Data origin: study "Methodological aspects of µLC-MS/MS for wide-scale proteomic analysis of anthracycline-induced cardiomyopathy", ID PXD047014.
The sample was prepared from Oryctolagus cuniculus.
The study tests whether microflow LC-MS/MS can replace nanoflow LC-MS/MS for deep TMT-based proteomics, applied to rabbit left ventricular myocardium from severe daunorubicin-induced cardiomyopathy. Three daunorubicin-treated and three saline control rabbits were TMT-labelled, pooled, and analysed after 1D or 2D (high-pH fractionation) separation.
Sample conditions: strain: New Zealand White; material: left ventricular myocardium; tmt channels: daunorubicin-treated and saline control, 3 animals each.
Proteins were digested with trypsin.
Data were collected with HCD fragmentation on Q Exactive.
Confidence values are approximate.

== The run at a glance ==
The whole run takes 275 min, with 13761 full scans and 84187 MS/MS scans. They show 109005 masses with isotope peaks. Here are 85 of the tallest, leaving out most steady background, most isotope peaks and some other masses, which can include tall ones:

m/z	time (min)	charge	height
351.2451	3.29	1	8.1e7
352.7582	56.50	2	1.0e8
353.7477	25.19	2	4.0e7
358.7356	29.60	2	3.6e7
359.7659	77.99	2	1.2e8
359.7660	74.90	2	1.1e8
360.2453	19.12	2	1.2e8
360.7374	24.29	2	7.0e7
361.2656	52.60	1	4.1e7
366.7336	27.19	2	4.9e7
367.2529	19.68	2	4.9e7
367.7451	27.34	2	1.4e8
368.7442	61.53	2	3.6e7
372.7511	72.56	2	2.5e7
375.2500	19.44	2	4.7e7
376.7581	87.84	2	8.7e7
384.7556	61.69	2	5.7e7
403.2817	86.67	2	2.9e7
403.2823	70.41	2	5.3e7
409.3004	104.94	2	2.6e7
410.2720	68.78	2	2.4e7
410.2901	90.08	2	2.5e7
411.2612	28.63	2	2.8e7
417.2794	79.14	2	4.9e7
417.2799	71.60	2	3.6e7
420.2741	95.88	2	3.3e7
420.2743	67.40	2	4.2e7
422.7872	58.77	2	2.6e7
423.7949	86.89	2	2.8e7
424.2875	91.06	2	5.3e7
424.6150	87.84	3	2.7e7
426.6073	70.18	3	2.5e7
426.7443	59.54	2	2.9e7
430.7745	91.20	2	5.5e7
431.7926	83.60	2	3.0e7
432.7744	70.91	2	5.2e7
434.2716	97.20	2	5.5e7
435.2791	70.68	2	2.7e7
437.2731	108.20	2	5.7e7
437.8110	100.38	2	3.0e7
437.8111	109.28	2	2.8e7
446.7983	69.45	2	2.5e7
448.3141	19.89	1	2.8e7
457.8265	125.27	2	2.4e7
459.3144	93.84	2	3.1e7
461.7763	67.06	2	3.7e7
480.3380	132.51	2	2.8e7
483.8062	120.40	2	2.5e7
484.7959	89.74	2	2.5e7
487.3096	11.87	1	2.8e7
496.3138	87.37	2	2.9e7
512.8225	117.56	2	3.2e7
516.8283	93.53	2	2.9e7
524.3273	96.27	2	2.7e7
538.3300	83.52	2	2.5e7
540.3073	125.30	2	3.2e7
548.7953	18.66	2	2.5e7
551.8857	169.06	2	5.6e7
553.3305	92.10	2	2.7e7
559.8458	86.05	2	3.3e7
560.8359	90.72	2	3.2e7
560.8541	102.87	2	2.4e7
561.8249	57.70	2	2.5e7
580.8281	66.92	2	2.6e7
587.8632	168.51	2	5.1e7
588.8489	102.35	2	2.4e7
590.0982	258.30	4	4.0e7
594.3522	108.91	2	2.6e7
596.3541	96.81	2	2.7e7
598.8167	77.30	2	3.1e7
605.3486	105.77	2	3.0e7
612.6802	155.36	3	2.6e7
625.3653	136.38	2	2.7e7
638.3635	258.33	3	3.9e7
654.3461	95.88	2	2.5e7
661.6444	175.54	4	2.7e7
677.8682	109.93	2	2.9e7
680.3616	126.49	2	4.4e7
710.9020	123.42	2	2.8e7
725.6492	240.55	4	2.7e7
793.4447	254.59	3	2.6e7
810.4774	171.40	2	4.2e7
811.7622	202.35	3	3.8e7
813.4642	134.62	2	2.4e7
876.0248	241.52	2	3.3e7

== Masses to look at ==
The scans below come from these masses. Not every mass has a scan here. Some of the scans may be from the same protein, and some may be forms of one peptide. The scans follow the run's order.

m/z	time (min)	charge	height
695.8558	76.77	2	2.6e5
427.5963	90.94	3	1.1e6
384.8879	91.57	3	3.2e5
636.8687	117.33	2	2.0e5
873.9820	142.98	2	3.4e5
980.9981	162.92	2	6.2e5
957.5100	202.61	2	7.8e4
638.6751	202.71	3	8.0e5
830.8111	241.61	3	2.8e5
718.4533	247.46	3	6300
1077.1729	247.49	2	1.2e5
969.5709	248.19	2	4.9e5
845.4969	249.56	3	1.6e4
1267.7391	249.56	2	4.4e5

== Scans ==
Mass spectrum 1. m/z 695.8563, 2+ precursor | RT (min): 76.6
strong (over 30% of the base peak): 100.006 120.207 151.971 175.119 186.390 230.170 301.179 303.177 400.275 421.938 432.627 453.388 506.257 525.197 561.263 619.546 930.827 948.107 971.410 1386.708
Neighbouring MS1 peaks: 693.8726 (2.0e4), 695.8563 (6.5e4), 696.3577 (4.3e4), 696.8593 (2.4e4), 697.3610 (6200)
First choice: unassigned

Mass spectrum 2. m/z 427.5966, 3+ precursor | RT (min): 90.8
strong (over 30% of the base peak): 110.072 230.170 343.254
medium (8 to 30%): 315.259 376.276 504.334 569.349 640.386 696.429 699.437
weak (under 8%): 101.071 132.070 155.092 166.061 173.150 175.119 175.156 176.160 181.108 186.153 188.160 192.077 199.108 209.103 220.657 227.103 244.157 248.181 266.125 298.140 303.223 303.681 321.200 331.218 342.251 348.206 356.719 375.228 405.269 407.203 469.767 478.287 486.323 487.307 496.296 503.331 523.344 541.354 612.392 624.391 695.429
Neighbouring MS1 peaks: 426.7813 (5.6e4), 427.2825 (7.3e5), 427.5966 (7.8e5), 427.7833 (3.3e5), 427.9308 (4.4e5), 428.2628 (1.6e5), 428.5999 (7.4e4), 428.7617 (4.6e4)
First choice: (+229.16)-IPEAHQK(+229.16)
Match probability: 0.98
Explained peaks: 101.071 [imm. Q]; 110.072 [imm. H]; 181.108 [internal AH-CO]; 199.108 [internal PE-CO]; 209.103 [internal AH]; 227.103 [internal PE]; 230.170 [whole tag]; 244.157 [y2-NH3^2]; 266.125 [internal HQ]; 298.140 [internal PEA]; 315.259 [a1]; 321.200 [y3^2]; 343.254 [b1]; 348.206 [y4-NH3^2]; 356.719 [y4^2]; 376.276 [y1]; 469.767 [y6^2]; 486.323 [y2-H2O]; 487.307 [y2-NH3]; 504.334 [y2]; 541.354 [a3]; 569.349 [b3]; 612.392 [a4]; 640.386 [b4]

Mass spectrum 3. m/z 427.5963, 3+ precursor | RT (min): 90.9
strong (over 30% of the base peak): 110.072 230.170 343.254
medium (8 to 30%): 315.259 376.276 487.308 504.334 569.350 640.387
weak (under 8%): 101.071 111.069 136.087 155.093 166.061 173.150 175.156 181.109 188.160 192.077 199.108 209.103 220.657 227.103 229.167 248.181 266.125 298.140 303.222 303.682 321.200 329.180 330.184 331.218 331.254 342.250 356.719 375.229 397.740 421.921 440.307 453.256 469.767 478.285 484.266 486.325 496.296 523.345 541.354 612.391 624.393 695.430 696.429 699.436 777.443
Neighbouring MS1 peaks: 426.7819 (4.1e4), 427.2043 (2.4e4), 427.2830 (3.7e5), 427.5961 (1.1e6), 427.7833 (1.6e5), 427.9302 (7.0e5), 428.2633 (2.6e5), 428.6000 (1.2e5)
The same precursor as scan 2 and at about the same time. Shared peaks include scan 2's b1, b3, b4, y1, y2, y3^2, y4^2 and y6^2.
First choice: (+229.16)-IPEAHQK(+229.16)
Match probability: 0.99
Explained peaks: 101.071 [imm. Q]; 110.072 [imm. H]; 181.109 [internal AH-CO]; 199.108 [internal PE-CO]; 209.103 [internal AH]; 227.103 [internal PE]; 230.170 [whole tag]; 266.125 [internal HQ]; 298.140 [internal PEA]; 315.259 [a1]; 321.200 [y3^2]; 343.254 [b1]; 356.719 [y4^2]; 376.276 [y1]; 421.921 [p-NH3^3]; 440.307 [b2]; 453.256 [b6^2]; 469.767 [y6^2]; 486.325 [y2-H2O]; 487.308 [y2-NH3]; 504.334 [y2]; 541.354 [a3]; 569.350 [b3]; 612.391 [a4]; 640.387 [b4]; 777.443 [b5]

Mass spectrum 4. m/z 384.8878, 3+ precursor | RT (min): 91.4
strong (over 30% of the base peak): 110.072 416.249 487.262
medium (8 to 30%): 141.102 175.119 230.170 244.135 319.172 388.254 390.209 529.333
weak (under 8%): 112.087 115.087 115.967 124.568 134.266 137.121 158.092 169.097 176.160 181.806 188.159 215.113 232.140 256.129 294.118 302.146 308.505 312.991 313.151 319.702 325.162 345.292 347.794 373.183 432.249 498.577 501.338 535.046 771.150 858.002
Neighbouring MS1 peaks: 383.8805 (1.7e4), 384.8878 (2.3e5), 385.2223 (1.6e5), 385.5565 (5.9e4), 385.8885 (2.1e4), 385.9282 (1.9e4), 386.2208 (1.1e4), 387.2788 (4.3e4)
First choice: (+229.16)-WIHPASGR
Match probability: 0.99
Explained peaks: 110.072 [imm. H]; 112.087 [imm. R-NH3]; 141.102 [internal PA-CO]; 158.092 [y1-NH3]; 169.097 [internal PA]; 175.119 [y1]; 215.113 [y2-NH3]; 230.170 [whole tag]; 232.140 [y2]; 244.135 [y5^2]; 256.129 [internal PAS]; 302.146 [y3-NH3]; 313.151 [internal PASG]; 319.172 [y3]; 373.183 [y4-NH3]; 388.254 [a1]; 390.209 [y4]; 416.249 [b1]; 487.262 [y5]; 501.338 [a2]; 529.333 [b2]

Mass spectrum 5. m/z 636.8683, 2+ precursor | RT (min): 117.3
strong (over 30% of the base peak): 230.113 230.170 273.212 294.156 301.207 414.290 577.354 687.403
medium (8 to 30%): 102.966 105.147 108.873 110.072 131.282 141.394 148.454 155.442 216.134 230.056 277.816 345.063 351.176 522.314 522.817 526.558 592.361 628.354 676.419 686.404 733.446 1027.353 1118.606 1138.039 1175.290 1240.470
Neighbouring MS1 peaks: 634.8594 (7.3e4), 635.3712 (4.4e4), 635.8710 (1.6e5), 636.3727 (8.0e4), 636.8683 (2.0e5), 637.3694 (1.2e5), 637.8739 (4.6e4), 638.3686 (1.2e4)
First choice: (+229.16)-AIYVGPGRPN
Match probability: 0.99
Explained peaks: 230.113 [y2]; 230.170 [whole tag]; 273.212 [a1]; 301.207 [b1]; 414.290 [b2]; 522.314 [b8^2]; 522.817 [b8^2 iso1]; 577.354 [b3]; 628.354 [p-NH3^2]; 676.419 [b4]; 733.446 [b5]

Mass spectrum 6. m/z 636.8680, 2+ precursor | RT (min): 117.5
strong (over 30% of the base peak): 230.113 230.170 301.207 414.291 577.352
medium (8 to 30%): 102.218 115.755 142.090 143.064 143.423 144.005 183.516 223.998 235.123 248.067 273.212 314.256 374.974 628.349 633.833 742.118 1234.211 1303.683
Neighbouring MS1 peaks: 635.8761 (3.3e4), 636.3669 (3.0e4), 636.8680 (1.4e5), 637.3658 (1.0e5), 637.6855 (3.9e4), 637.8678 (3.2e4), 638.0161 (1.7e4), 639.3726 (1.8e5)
Same precursor as scan 5 and at about the same time. The peaks in common include scan 5's b1, b2, b3 and y2.
First choice: (+229.16)-AIYVGPGRPN
Match probability: 0.90
Explained peaks: 230.113 [y2]; 230.170 [whole tag]; 273.212 [a1]; 301.207 [b1]; 414.291 [b2]; 577.352 [b3]; 628.349 [p-NH3^2]

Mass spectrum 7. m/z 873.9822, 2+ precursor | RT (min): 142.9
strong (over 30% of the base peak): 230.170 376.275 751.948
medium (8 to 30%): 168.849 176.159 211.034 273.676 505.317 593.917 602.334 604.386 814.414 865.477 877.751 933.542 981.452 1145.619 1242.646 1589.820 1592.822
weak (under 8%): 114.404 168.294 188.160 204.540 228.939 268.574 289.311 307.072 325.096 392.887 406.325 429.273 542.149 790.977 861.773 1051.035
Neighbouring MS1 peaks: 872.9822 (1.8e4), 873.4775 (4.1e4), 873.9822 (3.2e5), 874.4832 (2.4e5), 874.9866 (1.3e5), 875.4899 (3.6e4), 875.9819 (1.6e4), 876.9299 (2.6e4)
First choice: (+42.01)-SDK(+229.16)PDLSEVEK(+229.16)
Match probability: 0.99
Explained peaks: 230.170 [whole tag]; 376.275 [y1]; 505.317 [y2]; 602.334 [b3]; 604.386 [y3]; 751.948 [y9^2]; 814.414 [b5]; 933.542 [y6]; 1145.619 [y8]; 1242.646 [b9]

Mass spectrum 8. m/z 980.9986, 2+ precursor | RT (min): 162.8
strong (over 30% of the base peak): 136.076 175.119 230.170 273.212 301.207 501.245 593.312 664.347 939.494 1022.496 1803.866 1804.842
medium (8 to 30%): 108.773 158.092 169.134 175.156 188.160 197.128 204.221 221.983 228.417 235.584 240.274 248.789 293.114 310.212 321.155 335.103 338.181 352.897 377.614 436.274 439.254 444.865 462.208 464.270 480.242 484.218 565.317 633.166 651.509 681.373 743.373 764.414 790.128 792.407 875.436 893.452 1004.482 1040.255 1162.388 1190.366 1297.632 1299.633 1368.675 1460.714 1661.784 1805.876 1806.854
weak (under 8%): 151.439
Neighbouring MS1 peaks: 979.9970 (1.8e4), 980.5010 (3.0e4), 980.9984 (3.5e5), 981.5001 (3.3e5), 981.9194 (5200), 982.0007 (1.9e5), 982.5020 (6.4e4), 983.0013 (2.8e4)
First choice: (+229.16)-AYEAQTEPVLEYYR
Match probability: 0.99
Explained peaks: 136.076 [imm. Y]; 158.092 [y1-NH3]; 169.134 [internal PV-CO]; 175.119 [y1]; 197.128 [internal PV]; 230.170 [whole tag]; 273.212 [a1]; 293.114 [internal YE]; 301.207 [b1]; 310.212 [internal PVL]; 321.155 [y2-NH3]; 338.181 [y2]; 436.274 [a2]; 439.254 [internal EPVL]; 464.270 [b2]; 484.218 [y3-NH3]; 501.245 [y3]; 565.317 [a3]; 593.312 [b3]; 664.347 [b4]; 743.373 [y5]; 764.414 [a5]; 792.407 [b5]; 875.436 [b6-H2O]; 893.452 [b6]; 939.494 [y7]; 1004.482 [b7-H2O]; 1022.496 [b7]; 1297.632 [y10]; 1368.675 [y11]

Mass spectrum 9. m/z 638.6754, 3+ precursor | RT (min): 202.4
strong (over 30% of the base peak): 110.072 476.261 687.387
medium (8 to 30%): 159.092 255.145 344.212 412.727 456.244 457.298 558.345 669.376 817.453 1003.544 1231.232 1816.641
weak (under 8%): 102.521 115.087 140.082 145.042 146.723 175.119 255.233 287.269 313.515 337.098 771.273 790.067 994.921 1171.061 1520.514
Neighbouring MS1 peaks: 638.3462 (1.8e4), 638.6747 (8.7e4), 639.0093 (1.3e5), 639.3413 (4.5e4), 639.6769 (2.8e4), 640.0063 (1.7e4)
First choice: (+229.16)-NLTEHSWLLDGFPR
Match probability: 0.99
Explained peaks: 110.072 [imm. H]; 159.092 [imm. W]; 175.119 [y1]; 255.145 [y2-NH3]; 344.212 [b1]; 412.727 [b5^2]; 456.244 [b6^2]; 457.298 [b2]; 476.261 [y4]; 558.345 [b3]; 669.376 [b4-H2O]; 687.387 [b4]; 817.453 [y7]; 1003.544 [y8]

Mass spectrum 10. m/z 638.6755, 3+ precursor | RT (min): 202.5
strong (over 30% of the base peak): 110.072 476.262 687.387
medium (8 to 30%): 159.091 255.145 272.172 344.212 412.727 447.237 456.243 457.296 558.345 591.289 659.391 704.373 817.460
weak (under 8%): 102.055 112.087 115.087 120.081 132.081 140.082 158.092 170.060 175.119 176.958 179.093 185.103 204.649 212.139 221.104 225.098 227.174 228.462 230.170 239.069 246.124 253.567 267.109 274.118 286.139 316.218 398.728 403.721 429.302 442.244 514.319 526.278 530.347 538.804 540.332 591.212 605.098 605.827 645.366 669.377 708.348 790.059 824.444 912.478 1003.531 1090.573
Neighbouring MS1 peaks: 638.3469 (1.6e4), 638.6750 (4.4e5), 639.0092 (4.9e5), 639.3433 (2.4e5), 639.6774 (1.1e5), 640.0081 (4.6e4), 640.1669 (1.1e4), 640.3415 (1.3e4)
The same precursor as scan 9 and at about the same time. Recurring here: that scan's b3, b4, b5^2, b6^2, y1, y4, y7 and y8.
First choice: (+229.16)-NLTEHSWLLDGFPR
Match probability: 0.99
Explained peaks: 102.055 [imm. E]; 110.072 [imm. H]; 112.087 [imm. R-NH3]; 120.081 [imm. F]; 158.092 [y1-NH3]; 159.091 [imm. W]; 175.119 [y1]; 225.098 [internal HS]; 227.174 [internal LL]; 230.170 [whole tag]; 246.124 [internal SW-CO]; 255.145 [y2-NH3]; 267.109 [internal EH]; 272.172 [y2]; 274.118 [internal SW]; 286.139 [internal LDG]; 316.218 [a1]; 344.212 [b1]; 403.721 [b5-H2O^2]; 412.727 [b5^2]; 429.302 [a2]; 447.237 [b6-H2O^2]; 456.243 [b6^2]; 457.296 [b2]; 476.262 [y4]; 530.347 [a3]; 540.332 [b3-H2O]; 558.345 [b3]; 591.289 [y5]; 605.827 [b8^2]; 659.391 [a4]; 669.377 [b4-H2O]; 687.387 [b4]; 704.373 [y6]; 817.460 [y7]; 824.444 [b5]; 1003.531 [y8]; 1090.573 [y9]

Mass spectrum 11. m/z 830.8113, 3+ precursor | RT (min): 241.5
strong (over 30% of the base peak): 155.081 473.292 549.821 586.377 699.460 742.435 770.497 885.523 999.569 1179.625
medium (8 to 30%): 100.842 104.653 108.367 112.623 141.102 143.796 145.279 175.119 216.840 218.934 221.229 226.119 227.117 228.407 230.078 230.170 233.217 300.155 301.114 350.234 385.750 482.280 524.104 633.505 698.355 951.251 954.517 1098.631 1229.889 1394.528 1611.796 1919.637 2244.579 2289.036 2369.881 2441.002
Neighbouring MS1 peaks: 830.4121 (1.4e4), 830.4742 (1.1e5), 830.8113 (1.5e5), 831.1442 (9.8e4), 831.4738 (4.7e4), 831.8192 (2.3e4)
First choice: (+229.16)-GSVLLADNVIVPGAPDFLAHVR picked at isotope +1
Match probability: 0.99
Explained peaks: 155.081 [internal PG]; 175.119 [y1]; 226.119 [internal PGA]; 230.078 [internal DN]; 230.170 [whole tag]; 300.155 [internal LAD]; 301.114 [internal ADN]; 473.292 [b3]; 482.280 [y4]; 586.377 [b4]; 699.460 [b5]; 742.435 [y6]; 770.497 [b6]; 885.523 [b7]; 954.517 [y8]; 999.569 [b8]; 1098.631 [b9]; 1179.625 [y11]

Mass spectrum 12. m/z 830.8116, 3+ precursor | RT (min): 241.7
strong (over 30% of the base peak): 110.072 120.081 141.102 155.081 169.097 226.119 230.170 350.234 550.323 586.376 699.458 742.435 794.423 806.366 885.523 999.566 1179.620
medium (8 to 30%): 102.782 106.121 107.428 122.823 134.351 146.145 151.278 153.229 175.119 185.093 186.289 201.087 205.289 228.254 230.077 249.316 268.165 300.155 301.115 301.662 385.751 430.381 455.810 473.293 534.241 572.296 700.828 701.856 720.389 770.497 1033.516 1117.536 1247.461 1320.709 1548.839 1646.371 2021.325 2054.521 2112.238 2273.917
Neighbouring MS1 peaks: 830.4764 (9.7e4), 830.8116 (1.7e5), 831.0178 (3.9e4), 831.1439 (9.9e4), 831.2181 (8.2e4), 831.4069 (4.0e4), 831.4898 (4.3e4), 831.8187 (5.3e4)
First choice: (+229.16)-GSVLLADNVIVPGAPDFLAHVR picked at isotope +1
Match probability: 0.90
Explained peaks: 110.072 [imm. H]; 120.081 [imm. F]; 175.119 [y1]; 226.119 [internal PGA]; 230.170 [whole tag]; 300.155 [internal LAD]; 301.115 [internal ADN]; 473.293 [b3]; 586.376 [b4]; 699.458 [b5]; 742.435 [y6]; 770.497 [b6]; 885.523 [b7]; 999.566 [b8]; 1179.620 [y11]

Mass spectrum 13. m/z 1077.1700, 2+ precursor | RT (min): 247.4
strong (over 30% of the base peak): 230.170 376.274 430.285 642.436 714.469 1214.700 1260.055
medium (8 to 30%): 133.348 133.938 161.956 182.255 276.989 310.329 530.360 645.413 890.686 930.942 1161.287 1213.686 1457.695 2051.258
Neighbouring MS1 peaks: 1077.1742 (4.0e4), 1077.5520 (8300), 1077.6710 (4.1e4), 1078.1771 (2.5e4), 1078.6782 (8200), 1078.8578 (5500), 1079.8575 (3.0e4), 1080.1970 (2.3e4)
First choice: (+229.16)-VTVLLGASQDLIPQLK(+229.16)
Match probability: 0.90
Explained peaks: 230.170 [whole tag]; 376.274 [y1]; 430.285 [b2]; 642.436 [b4]; 714.469 [y4]; 1213.686 [b10]

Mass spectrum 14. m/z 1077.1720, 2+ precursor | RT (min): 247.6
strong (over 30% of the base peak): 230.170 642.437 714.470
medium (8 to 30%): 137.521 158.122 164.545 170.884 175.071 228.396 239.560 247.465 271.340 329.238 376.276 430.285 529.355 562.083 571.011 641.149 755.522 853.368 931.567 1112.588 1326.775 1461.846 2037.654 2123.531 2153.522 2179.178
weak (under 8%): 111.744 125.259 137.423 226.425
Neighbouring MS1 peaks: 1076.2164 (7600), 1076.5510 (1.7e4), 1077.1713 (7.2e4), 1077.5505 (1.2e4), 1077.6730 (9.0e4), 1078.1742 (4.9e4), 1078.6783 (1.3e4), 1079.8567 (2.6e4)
The same precursor as scan 13 and at about the same time. Recurring here: scan 13's b2, b4, y1 and y4.
First choice: (+229.16)-VTVLLGASQDLIPQLK(+229.16)
Match probability: 0.99
Explained peaks: 230.170 [whole tag]; 329.238 [b1]; 376.276 [y1]; 430.285 [b2]; 529.355 [b3]; 642.437 [b4]; 714.470 [y4]; 755.522 [b5]; 1326.775 [b11]

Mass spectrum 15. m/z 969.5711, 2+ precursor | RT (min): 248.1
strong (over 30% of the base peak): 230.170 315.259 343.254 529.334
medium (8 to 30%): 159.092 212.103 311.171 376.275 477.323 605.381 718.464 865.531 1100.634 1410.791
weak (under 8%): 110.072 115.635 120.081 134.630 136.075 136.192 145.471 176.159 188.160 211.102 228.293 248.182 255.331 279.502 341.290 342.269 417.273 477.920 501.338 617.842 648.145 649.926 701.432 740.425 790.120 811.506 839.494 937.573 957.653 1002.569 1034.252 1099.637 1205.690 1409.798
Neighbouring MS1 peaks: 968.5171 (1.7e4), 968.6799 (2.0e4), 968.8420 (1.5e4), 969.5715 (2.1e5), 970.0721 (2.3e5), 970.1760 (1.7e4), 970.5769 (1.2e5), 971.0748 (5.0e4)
First choice: (+229.16)-IWPNVYAFLQTK(+229.16)
Match probability: 0.99
Explained peaks: 120.081 [imm. F]; 136.075 [imm. Y]; 159.092 [imm. W]; 212.103 [internal PN]; 230.170 [whole tag]; 311.171 [internal PNV]; 315.259 [a1]; 343.254 [b1]; 376.275 [y1]; 477.323 [y2]; 501.338 [a2]; 529.334 [b2]; 605.381 [y3]; 701.432 [y4-NH3]; 718.464 [y4]; 740.425 [b4]; 811.506 [a5]; 839.494 [b5]; 865.531 [y5]; 1002.569 [b6]; 1099.637 [y7]; 1100.634 [y7 iso1]; 1409.798 [y10]; 1410.791 [y10 iso1]

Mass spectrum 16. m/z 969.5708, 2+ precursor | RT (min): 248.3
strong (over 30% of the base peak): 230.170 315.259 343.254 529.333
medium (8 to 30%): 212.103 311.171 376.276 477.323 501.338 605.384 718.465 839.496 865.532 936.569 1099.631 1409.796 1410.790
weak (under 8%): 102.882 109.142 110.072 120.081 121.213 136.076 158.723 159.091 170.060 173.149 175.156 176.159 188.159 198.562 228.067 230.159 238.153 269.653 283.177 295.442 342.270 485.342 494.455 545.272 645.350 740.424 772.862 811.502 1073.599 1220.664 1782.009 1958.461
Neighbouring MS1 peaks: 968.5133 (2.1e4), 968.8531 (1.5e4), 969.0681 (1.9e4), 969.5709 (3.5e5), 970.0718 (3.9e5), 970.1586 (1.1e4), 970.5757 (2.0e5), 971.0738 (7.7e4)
The same precursor as scan 15 and at about the same time. Recurring here: scan 15's b5, y1, y2, y3, y4, y5, y7 and y10.
First choice: (+229.16)-IWPNVYAFLQTK(+229.16)
Match probability: 0.99
Explained peaks: 120.081 [imm. F]; 136.076 [imm. Y]; 159.091 [imm. W]; 212.103 [internal PN]; 230.170 [whole tag]; 311.171 [internal PNV]; 315.259 [a1]; 343.254 [b1]; 376.276 [y1]; 477.323 [y2]; 501.338 [a2]; 529.333 [b2]; 545.272 [internal PNVYA]; 605.384 [y3]; 718.465 [y4]; 740.424 [b4]; 811.502 [a5]; 839.496 [b5]; 865.532 [y5]; 936.569 [y6]; 1073.599 [b7]; 1099.631 [y7]; 1220.664 [b8]; 1409.796 [y10]; 1410.790 [y10 iso1]

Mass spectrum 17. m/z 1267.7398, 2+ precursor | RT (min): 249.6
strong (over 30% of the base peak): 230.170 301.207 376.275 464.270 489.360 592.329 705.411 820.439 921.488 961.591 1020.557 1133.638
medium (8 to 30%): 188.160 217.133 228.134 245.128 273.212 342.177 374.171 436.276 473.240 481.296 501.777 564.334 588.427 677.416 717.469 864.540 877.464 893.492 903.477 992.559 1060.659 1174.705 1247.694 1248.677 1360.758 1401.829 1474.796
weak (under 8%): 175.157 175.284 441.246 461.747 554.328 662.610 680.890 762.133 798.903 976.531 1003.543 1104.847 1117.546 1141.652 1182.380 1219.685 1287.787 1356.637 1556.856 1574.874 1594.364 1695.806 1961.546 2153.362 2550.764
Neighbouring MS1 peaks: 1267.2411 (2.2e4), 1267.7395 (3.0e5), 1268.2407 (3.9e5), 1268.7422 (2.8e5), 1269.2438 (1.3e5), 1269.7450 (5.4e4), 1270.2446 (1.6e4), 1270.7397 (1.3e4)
First choice: (+229.16)-AYQIDTVINLNVPFEVIK(+229.16)
Match probability: 0.99
Explained peaks: 217.133 [internal PF-CO]; 228.134 [internal IN]; 230.170 [whole tag]; 245.128 [internal PF]; 273.212 [a1]; 301.207 [b1]; 342.177 [internal NLN]; 374.171 [internal PFE]; 376.275 [y1]; 436.276 [a2]; 441.246 [internal NLNV]; 464.270 [b2]; 473.240 [internal VPFE]; 489.360 [y2]; 564.334 [a3]; 588.427 [y3]; 592.329 [b3]; 677.416 [a4]; 705.411 [b4]; 717.469 [y4]; 820.439 [b5]; 864.540 [y5]; 893.492 [a6]; 903.477 [b6-H2O]; 921.488 [b6]; 961.591 [y6]; 992.559 [a7]; 1020.557 [b7]; 1060.659 [y7]; 1133.638 [b8]; 1174.705 [y8]; 1287.787 [y9]; 1360.758 [b10]; 1401.829 [y10]; 1474.796 [b11]; 1556.856 [b12-NH3]

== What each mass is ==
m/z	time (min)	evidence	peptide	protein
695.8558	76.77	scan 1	no label	-
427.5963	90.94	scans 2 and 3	(+229.16)-IPEAHQK(+229.16)	AK3
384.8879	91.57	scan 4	(+229.16)-WIHPASGR	AK3
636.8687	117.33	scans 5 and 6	(+229.16)-AIYVGPGRPN	COMT
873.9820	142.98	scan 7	(+42.01)-SDK(+229.16)PDLSEVEK(+229.16)	Thymosin beta (G1T824)
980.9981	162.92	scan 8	(+229.16)-AYEAQTEPVLEYYR	AK3
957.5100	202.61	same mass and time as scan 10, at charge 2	(+229.16)-NLTEHSWLLDGFPR	AK3
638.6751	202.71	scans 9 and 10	(+229.16)-NLTEHSWLLDGFPR	AK3
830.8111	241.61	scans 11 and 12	(+229.16)-GSVLLADNVIVPGAPDFLAHVR picked at isotope +1	COMT
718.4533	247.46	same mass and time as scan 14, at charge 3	(+229.16)-VTVLLGASQDLIPQLK(+229.16)	COMT
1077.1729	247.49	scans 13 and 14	(+229.16)-VTVLLGASQDLIPQLK(+229.16)	COMT
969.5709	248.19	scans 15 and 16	(+229.16)-IWPNVYAFLQTK(+229.16)	a variant or close relative of AK3
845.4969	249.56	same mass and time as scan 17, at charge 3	(+229.16)-AYQIDTVINLNVPFEVIK(+229.16)	AK3
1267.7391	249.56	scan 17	(+229.16)-AYQIDTVINLNVPFEVIK(+229.16)	AK3

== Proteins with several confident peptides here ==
- Scans 2, 3, 4, 8, 9, 10, 15, 16 and 17: 6 peptides of GTP:AMP phosphotransferase AK3, mitochondrial (AK3, Q95J94) or of its close relatives.
- Scans 5, 6, 11, 12, 13 and 14: 3 peptides of Catechol O-methyltransferase (COMT, A0A5F9DRQ6). These scans cover residues 161-176, 212-233 and 259-268 of its 268 residues.